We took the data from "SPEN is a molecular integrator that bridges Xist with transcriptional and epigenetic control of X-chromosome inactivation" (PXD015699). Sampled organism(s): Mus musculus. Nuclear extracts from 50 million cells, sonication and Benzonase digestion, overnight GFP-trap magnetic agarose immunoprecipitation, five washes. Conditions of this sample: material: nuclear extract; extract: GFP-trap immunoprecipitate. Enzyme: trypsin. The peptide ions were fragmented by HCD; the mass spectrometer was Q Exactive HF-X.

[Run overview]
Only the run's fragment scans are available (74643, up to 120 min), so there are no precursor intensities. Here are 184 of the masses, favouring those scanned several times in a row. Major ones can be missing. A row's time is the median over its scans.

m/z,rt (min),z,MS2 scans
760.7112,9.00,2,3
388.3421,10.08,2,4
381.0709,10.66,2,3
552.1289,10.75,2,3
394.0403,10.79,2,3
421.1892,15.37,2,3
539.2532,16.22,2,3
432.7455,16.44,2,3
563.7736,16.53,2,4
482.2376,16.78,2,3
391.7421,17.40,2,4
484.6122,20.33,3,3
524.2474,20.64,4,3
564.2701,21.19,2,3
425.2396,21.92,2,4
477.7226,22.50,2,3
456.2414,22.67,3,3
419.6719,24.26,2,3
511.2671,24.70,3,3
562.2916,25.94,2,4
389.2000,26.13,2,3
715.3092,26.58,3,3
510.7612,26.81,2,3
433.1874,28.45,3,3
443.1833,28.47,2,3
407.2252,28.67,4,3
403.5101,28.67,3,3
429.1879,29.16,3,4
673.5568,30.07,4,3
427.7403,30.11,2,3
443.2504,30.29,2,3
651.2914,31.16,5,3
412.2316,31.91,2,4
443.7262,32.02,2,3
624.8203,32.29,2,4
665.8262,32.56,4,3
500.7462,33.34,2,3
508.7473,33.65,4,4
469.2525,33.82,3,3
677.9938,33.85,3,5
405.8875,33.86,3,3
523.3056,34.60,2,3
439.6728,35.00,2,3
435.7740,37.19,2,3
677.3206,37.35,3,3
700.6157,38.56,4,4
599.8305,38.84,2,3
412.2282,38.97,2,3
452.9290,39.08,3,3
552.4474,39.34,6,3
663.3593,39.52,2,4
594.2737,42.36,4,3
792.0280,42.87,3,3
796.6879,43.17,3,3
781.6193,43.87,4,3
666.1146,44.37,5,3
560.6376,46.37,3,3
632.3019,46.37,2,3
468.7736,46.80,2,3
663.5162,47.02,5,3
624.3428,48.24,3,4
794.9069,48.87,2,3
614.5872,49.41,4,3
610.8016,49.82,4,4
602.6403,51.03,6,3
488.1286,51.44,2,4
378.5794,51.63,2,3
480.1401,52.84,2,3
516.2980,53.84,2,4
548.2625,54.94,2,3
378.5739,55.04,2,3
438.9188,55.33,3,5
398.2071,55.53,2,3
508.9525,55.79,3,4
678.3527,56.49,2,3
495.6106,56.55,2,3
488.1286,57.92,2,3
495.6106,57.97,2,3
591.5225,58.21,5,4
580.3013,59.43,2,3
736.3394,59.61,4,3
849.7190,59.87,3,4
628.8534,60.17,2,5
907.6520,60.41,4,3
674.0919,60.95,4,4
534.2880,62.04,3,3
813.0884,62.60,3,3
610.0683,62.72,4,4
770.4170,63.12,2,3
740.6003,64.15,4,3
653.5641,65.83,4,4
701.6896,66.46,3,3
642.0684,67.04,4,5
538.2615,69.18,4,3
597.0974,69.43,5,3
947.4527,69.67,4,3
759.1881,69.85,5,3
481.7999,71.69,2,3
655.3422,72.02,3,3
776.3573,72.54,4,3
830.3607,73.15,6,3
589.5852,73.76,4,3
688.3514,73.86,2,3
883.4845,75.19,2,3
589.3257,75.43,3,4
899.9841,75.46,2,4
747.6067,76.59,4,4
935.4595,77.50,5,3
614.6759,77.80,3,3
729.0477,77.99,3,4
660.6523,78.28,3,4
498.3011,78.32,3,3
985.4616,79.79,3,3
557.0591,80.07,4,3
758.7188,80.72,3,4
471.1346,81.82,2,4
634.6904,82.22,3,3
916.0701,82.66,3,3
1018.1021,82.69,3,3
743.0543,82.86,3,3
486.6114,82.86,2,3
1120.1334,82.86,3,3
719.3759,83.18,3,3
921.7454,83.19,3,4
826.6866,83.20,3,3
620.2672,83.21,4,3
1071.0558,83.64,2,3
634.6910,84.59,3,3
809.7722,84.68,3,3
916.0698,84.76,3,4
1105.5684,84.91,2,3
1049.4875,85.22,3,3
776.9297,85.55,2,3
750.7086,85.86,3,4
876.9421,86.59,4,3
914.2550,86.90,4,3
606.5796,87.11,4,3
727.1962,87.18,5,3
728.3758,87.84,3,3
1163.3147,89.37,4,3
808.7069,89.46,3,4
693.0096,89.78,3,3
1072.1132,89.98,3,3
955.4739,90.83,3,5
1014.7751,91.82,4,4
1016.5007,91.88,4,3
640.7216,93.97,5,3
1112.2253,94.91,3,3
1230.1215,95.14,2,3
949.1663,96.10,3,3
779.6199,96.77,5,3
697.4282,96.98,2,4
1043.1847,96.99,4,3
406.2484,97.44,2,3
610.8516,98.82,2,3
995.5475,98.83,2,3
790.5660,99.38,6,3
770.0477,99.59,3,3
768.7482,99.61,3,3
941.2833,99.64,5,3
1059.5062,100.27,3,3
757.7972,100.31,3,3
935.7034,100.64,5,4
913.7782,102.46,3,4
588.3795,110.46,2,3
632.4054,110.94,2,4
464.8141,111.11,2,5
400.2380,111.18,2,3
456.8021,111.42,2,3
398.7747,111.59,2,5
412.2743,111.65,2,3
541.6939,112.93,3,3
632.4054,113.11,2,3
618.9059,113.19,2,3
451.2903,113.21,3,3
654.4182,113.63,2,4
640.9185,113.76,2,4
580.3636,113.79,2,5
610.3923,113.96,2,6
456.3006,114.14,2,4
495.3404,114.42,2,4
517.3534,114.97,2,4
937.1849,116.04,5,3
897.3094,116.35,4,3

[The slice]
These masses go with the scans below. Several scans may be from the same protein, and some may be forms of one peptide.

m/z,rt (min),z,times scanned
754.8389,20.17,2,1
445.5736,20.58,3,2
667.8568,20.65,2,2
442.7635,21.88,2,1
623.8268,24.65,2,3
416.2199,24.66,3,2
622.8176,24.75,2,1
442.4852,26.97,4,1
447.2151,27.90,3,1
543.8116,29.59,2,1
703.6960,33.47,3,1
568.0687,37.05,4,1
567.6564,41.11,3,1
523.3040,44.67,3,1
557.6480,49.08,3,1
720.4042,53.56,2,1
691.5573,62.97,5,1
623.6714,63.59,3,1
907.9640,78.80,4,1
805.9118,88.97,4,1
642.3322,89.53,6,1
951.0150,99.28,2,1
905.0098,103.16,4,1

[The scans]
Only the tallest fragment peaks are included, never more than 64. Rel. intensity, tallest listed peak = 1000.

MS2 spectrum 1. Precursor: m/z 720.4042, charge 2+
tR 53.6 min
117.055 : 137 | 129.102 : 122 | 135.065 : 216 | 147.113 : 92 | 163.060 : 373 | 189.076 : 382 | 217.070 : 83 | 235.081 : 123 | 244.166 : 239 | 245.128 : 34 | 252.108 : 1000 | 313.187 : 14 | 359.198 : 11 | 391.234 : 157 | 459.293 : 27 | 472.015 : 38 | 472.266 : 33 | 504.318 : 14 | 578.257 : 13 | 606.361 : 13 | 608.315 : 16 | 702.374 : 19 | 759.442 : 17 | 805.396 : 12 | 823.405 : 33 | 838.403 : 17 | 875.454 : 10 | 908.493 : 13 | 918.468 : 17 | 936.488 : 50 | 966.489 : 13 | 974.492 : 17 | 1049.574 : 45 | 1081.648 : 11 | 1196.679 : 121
Proposed sequence: HGVNTVSQIIPFK (probable)
Protein: a variant or close relative of Ribosomal L1 domain-containing protein 1 (Rsl1d1, Q8BVY0)
Ions assigned: 129.102 = y1-H2O, 147.113 = y1, 391.234 = y3, 504.318 = y4, 608.315 = b6, 805.396 = b8-H2O, 823.405 = b8, 908.493 = a9, 936.488 = b9, 1049.574 = b10

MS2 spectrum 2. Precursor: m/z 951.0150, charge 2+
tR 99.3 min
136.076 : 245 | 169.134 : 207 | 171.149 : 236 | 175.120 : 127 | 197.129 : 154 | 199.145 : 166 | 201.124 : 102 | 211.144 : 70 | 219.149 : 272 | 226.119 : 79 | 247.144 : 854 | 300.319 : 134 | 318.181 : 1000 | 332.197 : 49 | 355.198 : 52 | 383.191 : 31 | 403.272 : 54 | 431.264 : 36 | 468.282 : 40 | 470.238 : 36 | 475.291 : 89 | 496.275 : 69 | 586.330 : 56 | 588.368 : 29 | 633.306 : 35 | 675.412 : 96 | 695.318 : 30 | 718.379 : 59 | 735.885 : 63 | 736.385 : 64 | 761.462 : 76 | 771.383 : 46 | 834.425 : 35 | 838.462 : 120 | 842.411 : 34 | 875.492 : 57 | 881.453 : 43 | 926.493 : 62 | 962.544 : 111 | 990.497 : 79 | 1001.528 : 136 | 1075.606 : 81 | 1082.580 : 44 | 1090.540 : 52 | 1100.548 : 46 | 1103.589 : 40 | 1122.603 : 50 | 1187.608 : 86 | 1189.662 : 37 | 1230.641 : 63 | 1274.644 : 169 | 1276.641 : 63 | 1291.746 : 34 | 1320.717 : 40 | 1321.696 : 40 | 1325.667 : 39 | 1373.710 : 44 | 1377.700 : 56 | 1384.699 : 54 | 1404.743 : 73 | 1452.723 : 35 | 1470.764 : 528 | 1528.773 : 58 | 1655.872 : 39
Proposed sequence: VFALPVSWYYSLSQIK (confident)
Protein: Mitoguardin 1 (Miga1, Q4QQM5)
Ions assigned: 136.076 = imm(Y), 169.134 = internal-PV-CO, 197.129 = internal-PV, 201.124 = internal-SL, 211.144 = internal-LP, 219.149 = a2, 247.144 = b2, 318.181 = b3, 332.197 = internal-FAL, 403.272 = a4, 431.264 = b4, 470.238 = internal-PVSW, 475.291 = y4, 588.368 = y5, 633.306 = internal-PVSWY, 675.412 = y6, 735.885 = y12++, 736.385 = y12++ isotope, 838.462 = y7, 1001.528 = y8, 1187.608 = y9, 1274.644 = y10, 1373.710 = y11, 1470.764 = y12

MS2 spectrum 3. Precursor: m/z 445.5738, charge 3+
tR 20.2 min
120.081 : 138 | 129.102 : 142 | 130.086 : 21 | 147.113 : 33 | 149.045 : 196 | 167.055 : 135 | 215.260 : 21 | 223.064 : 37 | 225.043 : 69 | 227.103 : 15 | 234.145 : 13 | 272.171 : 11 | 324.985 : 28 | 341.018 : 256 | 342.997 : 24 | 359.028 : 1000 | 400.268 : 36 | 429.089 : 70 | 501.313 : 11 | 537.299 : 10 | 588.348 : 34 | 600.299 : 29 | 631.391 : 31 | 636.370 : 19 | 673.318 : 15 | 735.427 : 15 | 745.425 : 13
Proposed sequence: KPEASSFSTPRK (probable)
Protein: Ribosomal L1 domain-containing protein 1 (Rsl1d1, Q8BVY0)
Ions assigned: 120.081 = imm(F), 129.102 = y1-H2O, 130.086 = y1-NH3, 147.113 = y1, 400.268 = y3, 501.313 = y4, 588.348 = y5, 600.299 = b6

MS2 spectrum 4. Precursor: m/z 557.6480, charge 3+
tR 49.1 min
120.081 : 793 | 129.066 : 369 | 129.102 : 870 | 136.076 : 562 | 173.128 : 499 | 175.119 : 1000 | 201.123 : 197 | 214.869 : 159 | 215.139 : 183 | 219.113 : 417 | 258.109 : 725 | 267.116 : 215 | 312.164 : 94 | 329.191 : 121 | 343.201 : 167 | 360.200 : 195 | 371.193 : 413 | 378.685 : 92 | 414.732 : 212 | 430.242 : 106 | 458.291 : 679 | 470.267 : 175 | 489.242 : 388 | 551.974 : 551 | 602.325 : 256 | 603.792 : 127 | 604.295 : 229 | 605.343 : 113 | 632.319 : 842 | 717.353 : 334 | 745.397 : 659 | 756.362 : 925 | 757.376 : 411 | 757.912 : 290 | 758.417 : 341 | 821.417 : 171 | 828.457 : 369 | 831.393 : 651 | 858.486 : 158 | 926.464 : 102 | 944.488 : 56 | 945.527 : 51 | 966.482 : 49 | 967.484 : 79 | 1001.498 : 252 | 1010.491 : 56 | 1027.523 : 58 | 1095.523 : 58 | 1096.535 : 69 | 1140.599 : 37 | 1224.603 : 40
Proposed sequence: RDVVGNDVATILSRR (confident)
Protein: Actin-binding protein WASF2 (Wasf2, Q8BH43)
Ions assigned: 175.119 = y1, 312.164 = b6-H2O++, 371.193 = internal-DVVG, 378.685 = b7++, 458.291 = y8++, 470.267 = b4, 551.974 = precursor-NH3+++, 756.362 = b7, 757.912 = y14++, 758.417 = y14++ isotope, 926.464 = b9, 1010.491 = b10-NH3, 1027.523 = b10, 1140.599 = b11

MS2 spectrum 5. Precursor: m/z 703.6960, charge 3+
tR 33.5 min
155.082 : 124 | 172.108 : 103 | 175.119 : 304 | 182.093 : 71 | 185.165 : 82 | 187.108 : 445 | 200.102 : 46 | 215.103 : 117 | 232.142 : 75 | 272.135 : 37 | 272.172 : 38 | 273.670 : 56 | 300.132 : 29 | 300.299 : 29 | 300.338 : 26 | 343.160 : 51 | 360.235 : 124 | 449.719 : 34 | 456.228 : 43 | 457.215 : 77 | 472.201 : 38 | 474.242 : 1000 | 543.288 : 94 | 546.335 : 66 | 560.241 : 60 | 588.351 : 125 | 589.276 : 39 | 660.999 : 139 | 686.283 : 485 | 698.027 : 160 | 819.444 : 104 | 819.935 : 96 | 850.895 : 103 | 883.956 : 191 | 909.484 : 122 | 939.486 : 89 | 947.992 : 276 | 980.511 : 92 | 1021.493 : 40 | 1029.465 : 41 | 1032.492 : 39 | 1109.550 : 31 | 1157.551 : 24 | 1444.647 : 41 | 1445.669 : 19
Proposed sequence: DVQEFRKPEASSFSTPRK (probable)
Protein: Ribosomal L1 domain-containing protein 1 (Rsl1d1, Q8BVY0)
Ions assigned: 187.108 = a2, 215.103 = b2, 343.160 = b3, 472.201 = b4, 588.351 = y5, 698.027 = precursor-NH3+++, 819.444 = y14++, 883.956 = y15++, 909.484 = y8, 939.486 = y16-NH3++, 947.992 = y16++, 980.511 = y9, 1109.550 = y10

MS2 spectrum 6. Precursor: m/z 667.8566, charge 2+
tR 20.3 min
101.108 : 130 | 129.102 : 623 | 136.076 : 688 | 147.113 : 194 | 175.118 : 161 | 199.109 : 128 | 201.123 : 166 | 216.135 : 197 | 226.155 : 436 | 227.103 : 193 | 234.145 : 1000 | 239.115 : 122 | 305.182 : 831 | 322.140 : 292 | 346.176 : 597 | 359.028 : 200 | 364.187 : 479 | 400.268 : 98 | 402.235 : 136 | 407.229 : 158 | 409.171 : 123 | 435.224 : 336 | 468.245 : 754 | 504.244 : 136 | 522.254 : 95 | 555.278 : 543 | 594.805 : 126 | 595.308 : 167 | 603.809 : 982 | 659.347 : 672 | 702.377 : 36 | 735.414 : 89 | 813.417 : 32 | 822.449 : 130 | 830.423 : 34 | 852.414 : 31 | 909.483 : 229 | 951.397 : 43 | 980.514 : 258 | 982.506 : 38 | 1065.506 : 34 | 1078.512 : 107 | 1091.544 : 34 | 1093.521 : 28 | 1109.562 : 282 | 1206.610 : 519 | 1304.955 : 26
Compared with scan 5, this peptide measures about 774.37 Da lighter. The peaks in common include scan 5's y8, y9 and y10.
Proposed sequence: KPEASSFSTPRK (confident)
Protein: Ribosomal L1 domain-containing protein 1 (Rsl1d1, Q8BVY0)
Ions assigned: 101.108 = a1, 129.102 = y1-H2O, 147.113 = y1, 226.155 = b2, 322.140 = internal-SSF, 400.268 = y3, 409.171 = internal-SSFS, 555.278 = y10++, 594.805 = b11++, 595.308 = b11++ isotope, 603.809 = y11++, 659.347 = precursor-NH3++, 735.414 = y6, 822.449 = y7, 909.483 = y8, 980.514 = y9, 1091.544 = y10-H2O, 1109.562 = y10, 1206.610 = y11

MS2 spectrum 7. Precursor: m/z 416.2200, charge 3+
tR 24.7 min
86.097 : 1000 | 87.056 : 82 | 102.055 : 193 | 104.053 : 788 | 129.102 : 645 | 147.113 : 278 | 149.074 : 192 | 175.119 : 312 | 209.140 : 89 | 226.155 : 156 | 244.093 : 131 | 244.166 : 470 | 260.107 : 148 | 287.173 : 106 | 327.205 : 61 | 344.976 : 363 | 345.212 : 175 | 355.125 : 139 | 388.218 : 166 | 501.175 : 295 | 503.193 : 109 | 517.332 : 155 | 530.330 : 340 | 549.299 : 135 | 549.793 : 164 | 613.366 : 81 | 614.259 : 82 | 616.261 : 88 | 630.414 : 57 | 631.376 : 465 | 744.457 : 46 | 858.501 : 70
Proposed sequence: MQENITGKTPK (confident)
Protein: Ribosomal L1 domain-containing protein 1 (Rsl1d1, Q8BVY0)
Ions assigned: 86.097 = imm(L/I), 87.056 = imm(N), 102.055 = imm(E), 104.053 = imm(M), 129.102 = y1-H2O, 147.113 = y1, 226.155 = y2-H2O, 244.093 = internal-EN, 244.166 = y2, 260.107 = b2, 287.173 = internal-TGK, 327.205 = y3-H2O, 345.212 = y3, 388.218 = internal-TGKT, 503.193 = b4, 530.330 = y5, 549.299 = y10-H2O++, 549.793 = y10-NH3++, 613.366 = y6-H2O, 631.376 = y6, 744.457 = y7, 858.501 = y8

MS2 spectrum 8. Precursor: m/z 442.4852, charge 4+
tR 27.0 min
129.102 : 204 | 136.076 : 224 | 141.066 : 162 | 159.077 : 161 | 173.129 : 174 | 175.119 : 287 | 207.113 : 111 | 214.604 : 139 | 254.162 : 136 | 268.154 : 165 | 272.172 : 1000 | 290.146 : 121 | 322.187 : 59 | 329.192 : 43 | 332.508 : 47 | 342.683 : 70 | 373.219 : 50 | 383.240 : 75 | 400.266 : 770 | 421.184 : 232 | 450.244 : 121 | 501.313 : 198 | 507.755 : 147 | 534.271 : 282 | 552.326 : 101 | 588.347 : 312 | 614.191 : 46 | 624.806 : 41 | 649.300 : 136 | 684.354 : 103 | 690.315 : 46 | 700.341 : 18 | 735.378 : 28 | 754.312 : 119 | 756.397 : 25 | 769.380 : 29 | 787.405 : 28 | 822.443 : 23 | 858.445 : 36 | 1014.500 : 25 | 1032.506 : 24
Relative to scan 3, this peptide measures about 432.21 Da heavier. Recurring here: scan 3's y3, y4 and y5. Moved by the same mass: scan 3's b6 to 1032.506 (b9 here).
Proposed sequence: EFRKPEASSFSTPRK (confident)
Protein: Ribosomal L1 domain-containing protein 1 (Rsl1d1, Q8BVY0)
Ions assigned: 129.102 = y1-H2O, 383.240 = y3-NH3, 400.266 = y3, 501.313 = y4, 507.755 = b9-H2O++, 588.347 = y5, 624.806 = b11-H2O++, 787.405 = b6, 822.443 = y7, 858.445 = b7, 1014.500 = b9-H2O, 1032.506 = b9

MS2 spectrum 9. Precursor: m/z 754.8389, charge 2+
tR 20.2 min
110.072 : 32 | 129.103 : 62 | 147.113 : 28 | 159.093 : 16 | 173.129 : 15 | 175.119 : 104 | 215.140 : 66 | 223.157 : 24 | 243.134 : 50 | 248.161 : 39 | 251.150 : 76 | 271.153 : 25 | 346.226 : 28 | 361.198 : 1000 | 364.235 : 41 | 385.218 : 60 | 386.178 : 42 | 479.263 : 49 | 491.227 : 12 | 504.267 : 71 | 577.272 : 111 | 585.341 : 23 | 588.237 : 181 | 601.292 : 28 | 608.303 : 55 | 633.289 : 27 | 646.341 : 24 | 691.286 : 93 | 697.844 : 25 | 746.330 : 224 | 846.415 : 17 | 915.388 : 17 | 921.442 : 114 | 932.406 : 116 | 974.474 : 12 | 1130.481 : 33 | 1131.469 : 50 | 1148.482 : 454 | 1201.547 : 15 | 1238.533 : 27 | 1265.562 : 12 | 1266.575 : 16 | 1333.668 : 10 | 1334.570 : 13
Proposed sequence: NRDSDKTDTDWR (confident)
Protein: Eukaryotic translation initiation factor 4B (Eif4b, Q8BGD9)
Ions assigned: 159.093 = imm(W), 175.119 = y1, 271.153 = b2, 361.198 = y2, 386.178 = b3, 577.272 = y4, 588.237 = b5, 746.330 = precursor-NH3++, 915.388 = b8-NH3, 921.442 = y7, 932.406 = b8, 1130.481 = b10-H2O, 1148.482 = b10, 1238.533 = y10, 1334.570 = b11

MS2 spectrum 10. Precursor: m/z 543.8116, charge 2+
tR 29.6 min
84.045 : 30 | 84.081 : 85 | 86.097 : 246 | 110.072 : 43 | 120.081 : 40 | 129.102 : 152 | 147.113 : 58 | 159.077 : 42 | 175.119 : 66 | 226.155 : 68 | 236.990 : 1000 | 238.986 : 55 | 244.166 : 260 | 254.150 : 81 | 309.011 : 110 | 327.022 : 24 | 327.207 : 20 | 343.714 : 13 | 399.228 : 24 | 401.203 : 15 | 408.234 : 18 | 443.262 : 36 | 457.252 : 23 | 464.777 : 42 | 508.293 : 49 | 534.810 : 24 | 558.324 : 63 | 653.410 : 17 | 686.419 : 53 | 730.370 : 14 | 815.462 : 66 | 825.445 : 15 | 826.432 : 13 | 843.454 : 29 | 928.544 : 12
Proposed sequence: GTEKKEGLPK (probable)
Protein: Zinc finger protein 3 (Zfp3, Q8BLB0)
Ions assigned: 84.045 = imm(E-H2O), 84.081 = imm(K-NH3), 86.097 = imm(L/I), 129.102 = y1-H2O, 147.113 = y1, 159.077 = b2, 226.155 = y2-H2O, 244.166 = y2, 327.207 = y6-H2O++, 443.262 = internal-KKEG, 464.777 = y8++, 534.810 = precursor-H2O++, 730.370 = b7, 815.462 = a8, 825.445 = b8-H2O, 826.432 = b8-NH3, 843.454 = b8, 928.544 = y8

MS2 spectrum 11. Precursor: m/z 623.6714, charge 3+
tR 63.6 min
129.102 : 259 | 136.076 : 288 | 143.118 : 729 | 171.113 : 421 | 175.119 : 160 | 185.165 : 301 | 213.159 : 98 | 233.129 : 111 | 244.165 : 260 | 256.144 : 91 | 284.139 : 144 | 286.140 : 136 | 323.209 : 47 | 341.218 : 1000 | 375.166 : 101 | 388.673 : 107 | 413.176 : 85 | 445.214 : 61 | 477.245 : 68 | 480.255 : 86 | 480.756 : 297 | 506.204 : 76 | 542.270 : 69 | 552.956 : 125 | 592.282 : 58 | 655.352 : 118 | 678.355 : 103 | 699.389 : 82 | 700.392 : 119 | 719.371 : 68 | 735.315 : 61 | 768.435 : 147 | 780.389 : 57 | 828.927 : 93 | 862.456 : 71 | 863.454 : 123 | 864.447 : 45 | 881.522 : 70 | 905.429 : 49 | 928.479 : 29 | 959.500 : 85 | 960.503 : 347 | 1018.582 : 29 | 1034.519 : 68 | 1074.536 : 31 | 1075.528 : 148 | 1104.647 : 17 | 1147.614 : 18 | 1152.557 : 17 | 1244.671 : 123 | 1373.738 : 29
Proposed sequence: VLPWEPEHLLLEHTR (confident)
Protein: Mitoguardin 1 (Miga1, Q4QQM5)
Ions assigned: 175.119 = y1, 185.165 = a2, 213.159 = b2, 542.270 = y4, 552.956 = y13+++, 655.352 = y5, 678.355 = y11-H2O++, 768.435 = y6, 780.389 = y12++, 828.927 = y13++, 881.522 = y7, 1018.582 = y8, 1147.614 = y9, 1244.671 = y10, 1373.738 = y11
Probably mixed in: GLDPYNMLPPK/2 at m/z 622.82, with 171.113 = b2, 244.165 = y2, 286.140 = b3, 341.218 = y3, 699.389 = y6, 959.500 = y8

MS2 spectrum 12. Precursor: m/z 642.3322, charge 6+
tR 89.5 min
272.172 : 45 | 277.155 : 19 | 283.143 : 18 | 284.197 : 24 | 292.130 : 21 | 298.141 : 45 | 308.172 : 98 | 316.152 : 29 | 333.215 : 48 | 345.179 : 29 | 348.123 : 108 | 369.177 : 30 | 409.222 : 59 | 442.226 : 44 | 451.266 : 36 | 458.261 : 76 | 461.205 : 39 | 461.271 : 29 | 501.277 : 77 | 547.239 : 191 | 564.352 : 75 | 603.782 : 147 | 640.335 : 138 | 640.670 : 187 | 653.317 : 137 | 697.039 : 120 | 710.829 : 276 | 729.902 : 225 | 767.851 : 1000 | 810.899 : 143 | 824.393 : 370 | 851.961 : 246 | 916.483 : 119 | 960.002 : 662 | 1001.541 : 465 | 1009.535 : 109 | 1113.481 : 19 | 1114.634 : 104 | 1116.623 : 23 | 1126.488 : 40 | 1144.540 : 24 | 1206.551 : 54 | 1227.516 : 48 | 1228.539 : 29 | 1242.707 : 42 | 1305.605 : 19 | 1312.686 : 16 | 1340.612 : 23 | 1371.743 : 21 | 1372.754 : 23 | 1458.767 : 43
Proposed sequence: IGHTGMETEHIVDNILAVSEMLSEKLPEKWQSVK (confident)
Protein: Ribosomal L1 domain-containing protein 1 (Rsl1d1, Q8BVY0)
Ions assigned: 284.197 = internal-LAV, 298.141 = internal-VSE-H2O, 308.172 = b3, 316.152 = internal-VSE, 333.215 = y3, 345.179 = internal-SEK, 348.123 = internal-SEM, 409.222 = b4, 442.226 = internal-IVDN, 458.261 = internal-LSEK, 461.205 = internal-SEML, 461.271 = y4, 501.277 = y8++, 547.239 = b10++, 603.782 = b11++, 640.335 = y16+++, 640.670 = y16+++ isotope, 653.317 = b12++, 697.039 = y18+++, 710.829 = b13++, 729.902 = y12++, 767.851 = b14++, 824.393 = b15++, 851.961 = y14++, 916.483 = y15++, 960.002 = y16++, 1001.541 = y8, 1009.535 = y17++, 1114.634 = y9, 1206.551 = b11, 1242.707 = y10

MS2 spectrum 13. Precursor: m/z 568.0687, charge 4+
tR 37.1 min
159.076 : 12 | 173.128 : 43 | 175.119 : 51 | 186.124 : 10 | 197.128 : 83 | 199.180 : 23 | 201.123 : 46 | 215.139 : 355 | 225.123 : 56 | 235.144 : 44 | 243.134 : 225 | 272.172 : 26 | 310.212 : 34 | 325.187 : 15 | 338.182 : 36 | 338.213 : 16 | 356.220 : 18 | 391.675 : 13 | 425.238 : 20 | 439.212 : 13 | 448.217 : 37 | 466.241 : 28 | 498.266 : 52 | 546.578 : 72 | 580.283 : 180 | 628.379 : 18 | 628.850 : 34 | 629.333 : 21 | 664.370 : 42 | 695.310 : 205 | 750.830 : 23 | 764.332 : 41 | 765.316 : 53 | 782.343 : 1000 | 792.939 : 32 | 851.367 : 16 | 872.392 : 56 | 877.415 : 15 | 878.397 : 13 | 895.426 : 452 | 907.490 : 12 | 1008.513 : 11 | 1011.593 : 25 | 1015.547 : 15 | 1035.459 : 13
Proposed sequence: AASLLTQSGLASSAPAKSPGAQKK (probable)
Protein: a variant or close relative of Ribosomal L1 domain-containing protein 1 (Rsl1d1, Q8BVY0)
Ions assigned: 325.187 = b4-H2O, 628.379 = y6, 628.850 = y13++, 664.370 = y14++, 792.939 = y17++, 907.490 = y19++, 1011.593 = y10

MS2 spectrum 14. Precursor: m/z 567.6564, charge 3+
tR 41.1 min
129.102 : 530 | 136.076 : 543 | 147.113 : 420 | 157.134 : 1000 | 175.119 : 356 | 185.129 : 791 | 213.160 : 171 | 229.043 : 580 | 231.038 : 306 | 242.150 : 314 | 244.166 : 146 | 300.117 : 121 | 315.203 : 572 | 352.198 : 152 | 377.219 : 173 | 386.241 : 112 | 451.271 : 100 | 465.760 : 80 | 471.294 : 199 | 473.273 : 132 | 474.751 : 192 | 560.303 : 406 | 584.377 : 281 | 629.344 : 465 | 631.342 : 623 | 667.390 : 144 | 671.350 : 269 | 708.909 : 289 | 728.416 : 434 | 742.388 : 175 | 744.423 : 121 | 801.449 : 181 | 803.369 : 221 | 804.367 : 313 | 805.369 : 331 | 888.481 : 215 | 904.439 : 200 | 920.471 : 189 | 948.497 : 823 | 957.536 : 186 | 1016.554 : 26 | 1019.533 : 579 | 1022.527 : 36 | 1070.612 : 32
Proposed sequence: KAASLLTQSGLASSAPAK (confident)
Protein: a variant or close relative of Ribosomal L1 domain-containing protein 1 (Rsl1d1, Q8BVY0)
Ions assigned: 129.102 = y1-H2O, 147.113 = y1, 242.150 = internal-GLA, 315.203 = y3, 386.241 = y4, 471.294 = b5, 473.273 = y5, 560.303 = y6, 584.377 = b6, 631.342 = y7, 744.423 = y8, 801.449 = y9, 888.481 = y10, 957.536 = b10, 1070.612 = b11

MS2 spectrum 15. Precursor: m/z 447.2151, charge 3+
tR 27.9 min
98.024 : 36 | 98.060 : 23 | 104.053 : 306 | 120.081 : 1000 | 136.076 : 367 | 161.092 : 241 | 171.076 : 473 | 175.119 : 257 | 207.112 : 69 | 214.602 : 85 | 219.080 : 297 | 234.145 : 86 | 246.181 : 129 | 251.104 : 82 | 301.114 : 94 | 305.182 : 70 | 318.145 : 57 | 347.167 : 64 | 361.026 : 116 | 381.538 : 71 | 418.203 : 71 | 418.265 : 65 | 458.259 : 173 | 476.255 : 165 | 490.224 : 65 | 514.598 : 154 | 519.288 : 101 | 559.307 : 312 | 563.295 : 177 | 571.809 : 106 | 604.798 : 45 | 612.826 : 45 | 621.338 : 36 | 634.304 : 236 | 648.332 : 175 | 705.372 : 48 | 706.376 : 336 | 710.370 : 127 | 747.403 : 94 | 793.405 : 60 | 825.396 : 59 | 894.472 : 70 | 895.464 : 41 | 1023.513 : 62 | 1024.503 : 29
Proposed sequence: MGQEFVESKER (confident)
Protein: Actin-binding protein WASF2 (Wasf2, Q8BH43)
Ions assigned: 104.053 = imm(M), 120.081 = imm(F), 175.119 = y1, 519.288 = y4, 604.798 = y10++, 648.332 = y5, 747.403 = y6, 894.472 = y7, 1023.513 = y8

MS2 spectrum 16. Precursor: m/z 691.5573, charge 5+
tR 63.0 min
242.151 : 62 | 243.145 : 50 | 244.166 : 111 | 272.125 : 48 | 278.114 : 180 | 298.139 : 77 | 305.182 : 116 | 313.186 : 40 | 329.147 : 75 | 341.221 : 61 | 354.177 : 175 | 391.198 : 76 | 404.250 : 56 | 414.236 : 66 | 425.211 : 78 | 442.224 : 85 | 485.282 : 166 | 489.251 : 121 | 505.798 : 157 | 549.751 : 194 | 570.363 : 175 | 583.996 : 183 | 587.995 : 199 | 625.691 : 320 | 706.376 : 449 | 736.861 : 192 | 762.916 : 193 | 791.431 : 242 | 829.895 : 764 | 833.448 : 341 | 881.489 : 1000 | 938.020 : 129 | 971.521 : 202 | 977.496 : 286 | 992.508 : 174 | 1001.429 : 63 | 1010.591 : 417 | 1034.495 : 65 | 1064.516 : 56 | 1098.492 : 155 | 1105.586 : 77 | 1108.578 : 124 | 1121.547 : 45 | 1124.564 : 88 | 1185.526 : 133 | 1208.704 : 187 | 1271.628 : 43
Proposed sequence: GLSNRFQVTHTVALGTIGESNYHFGVTYVGTK (probable)
Protein: Mitochondrial import receptor subunit TOM40 homolog (Tomm40, Q9QYA2)
Ions assigned: 242.151 = internal-ALG, 305.182 = y3, 341.221 = internal-VALG, 354.177 = b4-H2O, 404.250 = y4, 706.376 = b13++, 736.861 = y13++, 762.916 = b14++, 791.431 = b15++, 829.895 = y15++, 971.521 = y9, 1108.578 = y10

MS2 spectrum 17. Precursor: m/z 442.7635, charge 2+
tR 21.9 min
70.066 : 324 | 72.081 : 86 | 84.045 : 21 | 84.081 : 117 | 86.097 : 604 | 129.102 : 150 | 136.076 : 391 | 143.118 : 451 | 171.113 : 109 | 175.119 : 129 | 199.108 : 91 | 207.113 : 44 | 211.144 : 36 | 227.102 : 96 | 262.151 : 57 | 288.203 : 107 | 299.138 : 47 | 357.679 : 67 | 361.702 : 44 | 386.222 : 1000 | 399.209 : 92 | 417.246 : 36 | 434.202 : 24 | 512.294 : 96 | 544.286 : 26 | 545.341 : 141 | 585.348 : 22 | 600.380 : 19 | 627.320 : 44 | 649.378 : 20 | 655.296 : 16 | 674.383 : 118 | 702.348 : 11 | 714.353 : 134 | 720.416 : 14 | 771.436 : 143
Proposed sequence: IPEKELR (confident)
Protein: Ribosomal L1 domain-containing protein 1 (Rsl1d1, Q8BVY0)
Ions assigned: 70.066 = imm(P), 84.045 = imm(E-H2O), 84.081 = imm(K-NH3), 86.097 = imm(L/I), 175.119 = y1, 199.108 = internal-PE-CO, 211.144 = b2, 227.102 = internal-PE, 288.203 = y2, 386.222 = y6++, 417.246 = y3, 545.341 = y4, 674.383 = y5, 771.436 = y6
Probably mixed in: GLSDIHSR/2 at m/z 442.73, with 171.113 = b2, 262.151 = y2, 399.209 = y3, 512.294 = y4, 627.320 = y5, 714.353 = y6

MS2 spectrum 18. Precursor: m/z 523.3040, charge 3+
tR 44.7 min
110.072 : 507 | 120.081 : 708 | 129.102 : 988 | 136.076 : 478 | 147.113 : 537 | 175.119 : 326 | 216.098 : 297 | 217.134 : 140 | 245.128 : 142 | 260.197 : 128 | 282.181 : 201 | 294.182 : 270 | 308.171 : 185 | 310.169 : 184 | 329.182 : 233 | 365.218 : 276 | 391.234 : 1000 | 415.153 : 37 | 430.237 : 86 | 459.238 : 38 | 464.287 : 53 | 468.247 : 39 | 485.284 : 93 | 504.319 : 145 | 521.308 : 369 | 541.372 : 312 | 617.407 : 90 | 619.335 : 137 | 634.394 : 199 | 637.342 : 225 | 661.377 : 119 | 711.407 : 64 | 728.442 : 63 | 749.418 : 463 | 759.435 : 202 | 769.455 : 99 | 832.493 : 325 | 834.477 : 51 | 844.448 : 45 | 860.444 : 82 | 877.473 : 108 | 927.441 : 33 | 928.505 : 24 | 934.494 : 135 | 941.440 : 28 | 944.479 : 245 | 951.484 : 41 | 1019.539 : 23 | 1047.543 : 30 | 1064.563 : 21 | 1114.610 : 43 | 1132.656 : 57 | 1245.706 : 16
Against scan 1, this peptide measures about 128.10 Da heavier. Shared peaks include that scan's y1, y3 and y4.
Proposed sequence: KHGVNTVSQIIPFK (confident)
Protein: a variant or close relative of Ribosomal L1 domain-containing protein 1 (Rsl1d1, Q8BVY0)
Ions assigned: 110.072 = imm(H), 120.081 = imm(F), 129.102 = y1-H2O, 147.113 = y1, 216.098 = internal-NT, 217.134 = internal-PF-CO, 245.128 = internal-PF, 294.182 = y2, 310.169 = b6-H2O++, 329.182 = internal-SQI, 391.234 = y3, 504.319 = y4, 617.407 = y5, 619.335 = b6-H2O, 637.342 = b6, 711.407 = b13++, 728.442 = y6-NH3, 832.493 = y7, 1245.706 = y11

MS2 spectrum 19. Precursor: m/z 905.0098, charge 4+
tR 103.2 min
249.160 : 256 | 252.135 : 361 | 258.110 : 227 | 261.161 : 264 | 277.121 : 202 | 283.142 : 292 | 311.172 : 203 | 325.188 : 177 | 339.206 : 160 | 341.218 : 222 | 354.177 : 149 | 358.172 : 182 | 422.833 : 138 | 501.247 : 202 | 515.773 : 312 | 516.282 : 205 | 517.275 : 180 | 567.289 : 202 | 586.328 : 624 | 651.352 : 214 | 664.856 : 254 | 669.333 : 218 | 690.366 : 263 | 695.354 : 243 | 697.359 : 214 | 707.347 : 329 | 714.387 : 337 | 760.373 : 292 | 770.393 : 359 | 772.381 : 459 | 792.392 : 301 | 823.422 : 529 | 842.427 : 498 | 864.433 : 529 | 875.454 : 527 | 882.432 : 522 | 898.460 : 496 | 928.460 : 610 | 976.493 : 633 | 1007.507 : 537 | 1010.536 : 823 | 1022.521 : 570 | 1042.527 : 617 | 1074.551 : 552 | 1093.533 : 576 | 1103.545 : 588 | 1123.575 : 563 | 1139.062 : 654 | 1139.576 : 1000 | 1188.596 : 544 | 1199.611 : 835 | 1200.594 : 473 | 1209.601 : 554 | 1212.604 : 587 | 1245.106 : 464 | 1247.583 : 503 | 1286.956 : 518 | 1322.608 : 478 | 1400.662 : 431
Proposed sequence: none found

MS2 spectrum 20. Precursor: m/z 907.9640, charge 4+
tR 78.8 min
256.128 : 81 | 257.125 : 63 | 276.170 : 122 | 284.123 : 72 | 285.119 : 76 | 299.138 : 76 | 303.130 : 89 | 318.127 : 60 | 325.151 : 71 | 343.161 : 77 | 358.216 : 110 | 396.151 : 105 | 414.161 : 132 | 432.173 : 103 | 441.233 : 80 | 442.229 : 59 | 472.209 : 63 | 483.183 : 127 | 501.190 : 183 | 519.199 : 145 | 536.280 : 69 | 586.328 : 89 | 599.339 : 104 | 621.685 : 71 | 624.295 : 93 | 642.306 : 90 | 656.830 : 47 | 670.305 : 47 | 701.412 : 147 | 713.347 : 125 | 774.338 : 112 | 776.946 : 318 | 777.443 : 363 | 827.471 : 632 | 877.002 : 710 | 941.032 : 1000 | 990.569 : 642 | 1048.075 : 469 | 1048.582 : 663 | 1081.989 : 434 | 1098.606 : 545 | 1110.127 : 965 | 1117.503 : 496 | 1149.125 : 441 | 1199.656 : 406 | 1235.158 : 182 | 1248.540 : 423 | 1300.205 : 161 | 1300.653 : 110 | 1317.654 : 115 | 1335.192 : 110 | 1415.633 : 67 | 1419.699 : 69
Proposed sequence: GSASESPSASVAEATTTDVQVTPTALLQLDREQIR (probable)
Protein: Ribosomal L1 domain-containing protein 1 (Rsl1d1, Q8BVY0)
Ions assigned: 256.128 = internal-PSA, 285.119 = b4-H2O, 303.130 = b4, 318.127 = internal-TTD, 343.161 = internal-DVQ, 414.161 = b5-H2O, 432.173 = b5, 442.229 = internal-DVQV, 501.190 = b6-H2O, 519.199 = b6, 701.412 = y5, 774.338 = b9, 776.946 = y13++, 777.443 = y13++ isotope, 827.471 = y14++, 877.002 = y15++, 941.032 = y16++, 990.569 = y17++, 1048.075 = y18++, 1048.582 = y18++ isotope, 1098.606 = y19++, 1149.125 = y20++, 1199.656 = y21++, 1235.158 = y22++, 1335.192 = y24++, 1415.633 = b16-H2O

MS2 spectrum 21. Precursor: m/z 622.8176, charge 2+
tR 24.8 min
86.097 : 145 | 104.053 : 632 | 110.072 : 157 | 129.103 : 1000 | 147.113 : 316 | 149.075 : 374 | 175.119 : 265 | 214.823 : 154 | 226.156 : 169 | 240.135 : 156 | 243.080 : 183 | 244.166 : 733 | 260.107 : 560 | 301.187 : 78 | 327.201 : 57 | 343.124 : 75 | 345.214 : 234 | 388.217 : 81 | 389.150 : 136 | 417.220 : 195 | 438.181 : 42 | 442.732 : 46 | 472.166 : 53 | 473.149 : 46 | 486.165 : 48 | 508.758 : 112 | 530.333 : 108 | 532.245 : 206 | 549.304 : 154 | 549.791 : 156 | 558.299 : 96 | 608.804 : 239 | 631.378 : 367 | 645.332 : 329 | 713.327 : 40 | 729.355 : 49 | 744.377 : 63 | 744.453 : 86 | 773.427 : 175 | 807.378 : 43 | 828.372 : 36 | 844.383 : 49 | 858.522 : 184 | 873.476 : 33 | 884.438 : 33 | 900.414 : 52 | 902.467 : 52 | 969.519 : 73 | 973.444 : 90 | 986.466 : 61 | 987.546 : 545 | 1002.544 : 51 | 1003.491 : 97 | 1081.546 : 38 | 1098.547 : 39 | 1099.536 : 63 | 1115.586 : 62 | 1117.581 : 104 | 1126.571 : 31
Proposed sequence: not identified

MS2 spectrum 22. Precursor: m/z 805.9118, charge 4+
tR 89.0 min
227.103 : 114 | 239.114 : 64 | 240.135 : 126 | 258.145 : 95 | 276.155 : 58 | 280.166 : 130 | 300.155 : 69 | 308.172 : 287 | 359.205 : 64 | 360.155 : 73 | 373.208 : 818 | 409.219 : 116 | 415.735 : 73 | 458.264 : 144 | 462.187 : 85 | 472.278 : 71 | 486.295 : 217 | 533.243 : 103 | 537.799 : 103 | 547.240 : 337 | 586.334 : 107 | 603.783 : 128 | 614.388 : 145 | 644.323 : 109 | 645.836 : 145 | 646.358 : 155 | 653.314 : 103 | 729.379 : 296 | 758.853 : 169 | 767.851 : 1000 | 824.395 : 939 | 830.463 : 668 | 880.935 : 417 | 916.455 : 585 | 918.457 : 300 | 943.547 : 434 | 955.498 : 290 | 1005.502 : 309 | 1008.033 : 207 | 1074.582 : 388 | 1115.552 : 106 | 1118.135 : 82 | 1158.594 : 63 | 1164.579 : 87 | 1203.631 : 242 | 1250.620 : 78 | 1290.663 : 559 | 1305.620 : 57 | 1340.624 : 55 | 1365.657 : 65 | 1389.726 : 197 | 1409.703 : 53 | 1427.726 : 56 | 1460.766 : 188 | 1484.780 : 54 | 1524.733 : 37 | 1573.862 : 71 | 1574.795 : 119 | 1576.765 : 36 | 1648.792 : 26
Relative to scan 12, the neutral mass is about 628.33 Da lighter. The peaks in common include scan 12's b3, b4, b10++, b11++, b12++, b14++ and b15++. Shifted by that mass, divided by the ion's charge: that scan's y8 to 373.208 (y3 here), y9 to 486.295 (y4 here), y10 to 614.388 (y5 here), y12++ to 415.735 (y7++ here), y14++ to 537.799 (y9++ here).
Proposed sequence: IGHTGMETEHIVDNILAVSEMLSEKLPEK (confident)
Protein: Ribosomal L1 domain-containing protein 1 (Rsl1d1, Q8BVY0)
Ions assigned: 227.103 = internal-PE, 239.114 = internal-HT, 258.145 = y2-H2O, 276.155 = y2, 308.172 = b3, 373.208 = y3, 409.219 = b4, 415.735 = y7++, 458.264 = internal-LSEK, 472.278 = y8++, 486.295 = y4, 537.799 = y9++, 547.240 = b10++, 603.783 = b11++, 614.388 = y5, 644.323 = b18+++, 645.836 = y11++, 653.314 = b12++, 758.853 = b14-H2O++, 767.851 = b14++, 824.395 = b15++, 830.463 = y7, 880.935 = b16++, 916.455 = b17++, 943.547 = y8, 1008.033 = y18++, 1074.582 = y9, 1203.631 = y10, 1290.663 = y11, 1305.620 = b12, 1389.726 = y12, 1460.766 = y13, 1573.862 = y14

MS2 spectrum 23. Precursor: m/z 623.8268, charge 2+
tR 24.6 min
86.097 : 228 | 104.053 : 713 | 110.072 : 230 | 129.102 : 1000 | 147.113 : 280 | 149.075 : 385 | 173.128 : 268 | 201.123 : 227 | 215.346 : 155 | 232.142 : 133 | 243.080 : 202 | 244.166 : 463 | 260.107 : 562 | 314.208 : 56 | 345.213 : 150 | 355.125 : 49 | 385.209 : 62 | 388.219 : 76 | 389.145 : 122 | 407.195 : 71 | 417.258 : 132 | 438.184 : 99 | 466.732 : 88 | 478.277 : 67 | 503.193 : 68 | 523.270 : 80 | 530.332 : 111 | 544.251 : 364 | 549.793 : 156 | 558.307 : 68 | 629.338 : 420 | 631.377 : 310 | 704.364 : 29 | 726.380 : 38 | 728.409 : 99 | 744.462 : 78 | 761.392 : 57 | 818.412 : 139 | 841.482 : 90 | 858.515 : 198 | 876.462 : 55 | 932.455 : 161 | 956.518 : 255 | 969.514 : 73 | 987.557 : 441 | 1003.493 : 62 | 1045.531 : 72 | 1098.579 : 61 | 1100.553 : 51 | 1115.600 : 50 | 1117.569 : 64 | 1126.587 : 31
The same neutral mass as scan 7, at another charge and at about the same time. The peaks in common include that scan's b4, y1, y2, y3, y5, y6, y7 and y8.
Proposed sequence: MQENITGKTPK (confident)
Protein: Ribosomal L1 domain-containing protein 1 (Rsl1d1, Q8BVY0)
Ions assigned: 86.097 = imm(L/I), 104.053 = imm(M), 129.102 = y1-H2O, 147.113 = y1, 243.080 = b2-NH3, 244.166 = y2, 260.107 = b2, 345.213 = y3, 388.219 = internal-TGKT, 389.145 = b3, 503.193 = b4, 530.332 = y5, 549.793 = y10-NH3++, 558.307 = y10++, 631.377 = y6, 744.462 = y7, 841.482 = y8-NH3, 858.515 = y8, 987.557 = y9, 1003.493 = b9, 1098.579 = y10-NH3, 1100.553 = b10, 1115.600 = y10

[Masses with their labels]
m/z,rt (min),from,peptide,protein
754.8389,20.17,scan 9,NRDSDKTDTDWR,Eif4b
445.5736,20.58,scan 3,KPEASSFSTPRK,Rsl1d1
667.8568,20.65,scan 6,KPEASSFSTPRK,Rsl1d1
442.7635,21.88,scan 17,IPEKELR,Rsl1d1
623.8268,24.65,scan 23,MQENITGKTPK,Rsl1d1
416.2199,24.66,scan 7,MQENITGKTPK,Rsl1d1
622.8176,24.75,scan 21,unknown,-
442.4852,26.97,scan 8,EFRKPEASSFSTPRK,Rsl1d1
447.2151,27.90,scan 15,MGQEFVESKER,Wasf2
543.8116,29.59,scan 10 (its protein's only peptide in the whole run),GTEKKEGLPK,Zfp3 (rests on one peptide)
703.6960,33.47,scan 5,DVQEFRKPEASSFSTPRK,Rsl1d1
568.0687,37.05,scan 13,AASLLTQSGLASSAPAKSPGAQKK,a variant or close relative of Rsl1d1
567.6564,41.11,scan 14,KAASLLTQSGLASSAPAK,a variant or close relative of Rsl1d1
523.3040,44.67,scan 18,KHGVNTVSQIIPFK,a variant or close relative of Rsl1d1
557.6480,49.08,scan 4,RDVVGNDVATILSRR,Wasf2
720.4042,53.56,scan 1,HGVNTVSQIIPFK,a variant or close relative of Rsl1d1
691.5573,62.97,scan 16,GLSNRFQVTHTVALGTIGESNYHFGVTYVGTK,Tomm40
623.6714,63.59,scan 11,VLPWEPEHLLLEHTR,Miga1
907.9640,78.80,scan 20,GSASESPSASVAEATTTDVQVTPTALLQLDREQIR,Rsl1d1
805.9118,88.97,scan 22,IGHTGMETEHIVDNILAVSEMLSEKLPEK,Rsl1d1
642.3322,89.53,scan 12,IGHTGMETEHIVDNILAVSEMLSEKLPEKWQSVK,Rsl1d1
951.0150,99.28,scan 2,VFALPVSWYYSLSQIK,Miga1
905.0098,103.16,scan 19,unknown,-

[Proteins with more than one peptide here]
- Scans 1, 3, 5, 6, 7, 8, 12, 13, 14, 17, 18, 20, 22 and 23: 12 peptides of Ribosomal L1 domain-containing protein 1 (Rsl1d1, Q8BVY0) or of its close relatives.
- Scans 2 and 11: 2 peptides of Mitoguardin 1 (Miga1, Q4QQM5). These scans cover residues 20-35 and 72-86 of its 600 residues.
- Scans 4 and 15: 2 peptides of Actin-binding protein WASF2 (Wasf2, Q8BH43). These scans cover residues 208-218 and 461-475 of its 497 residues.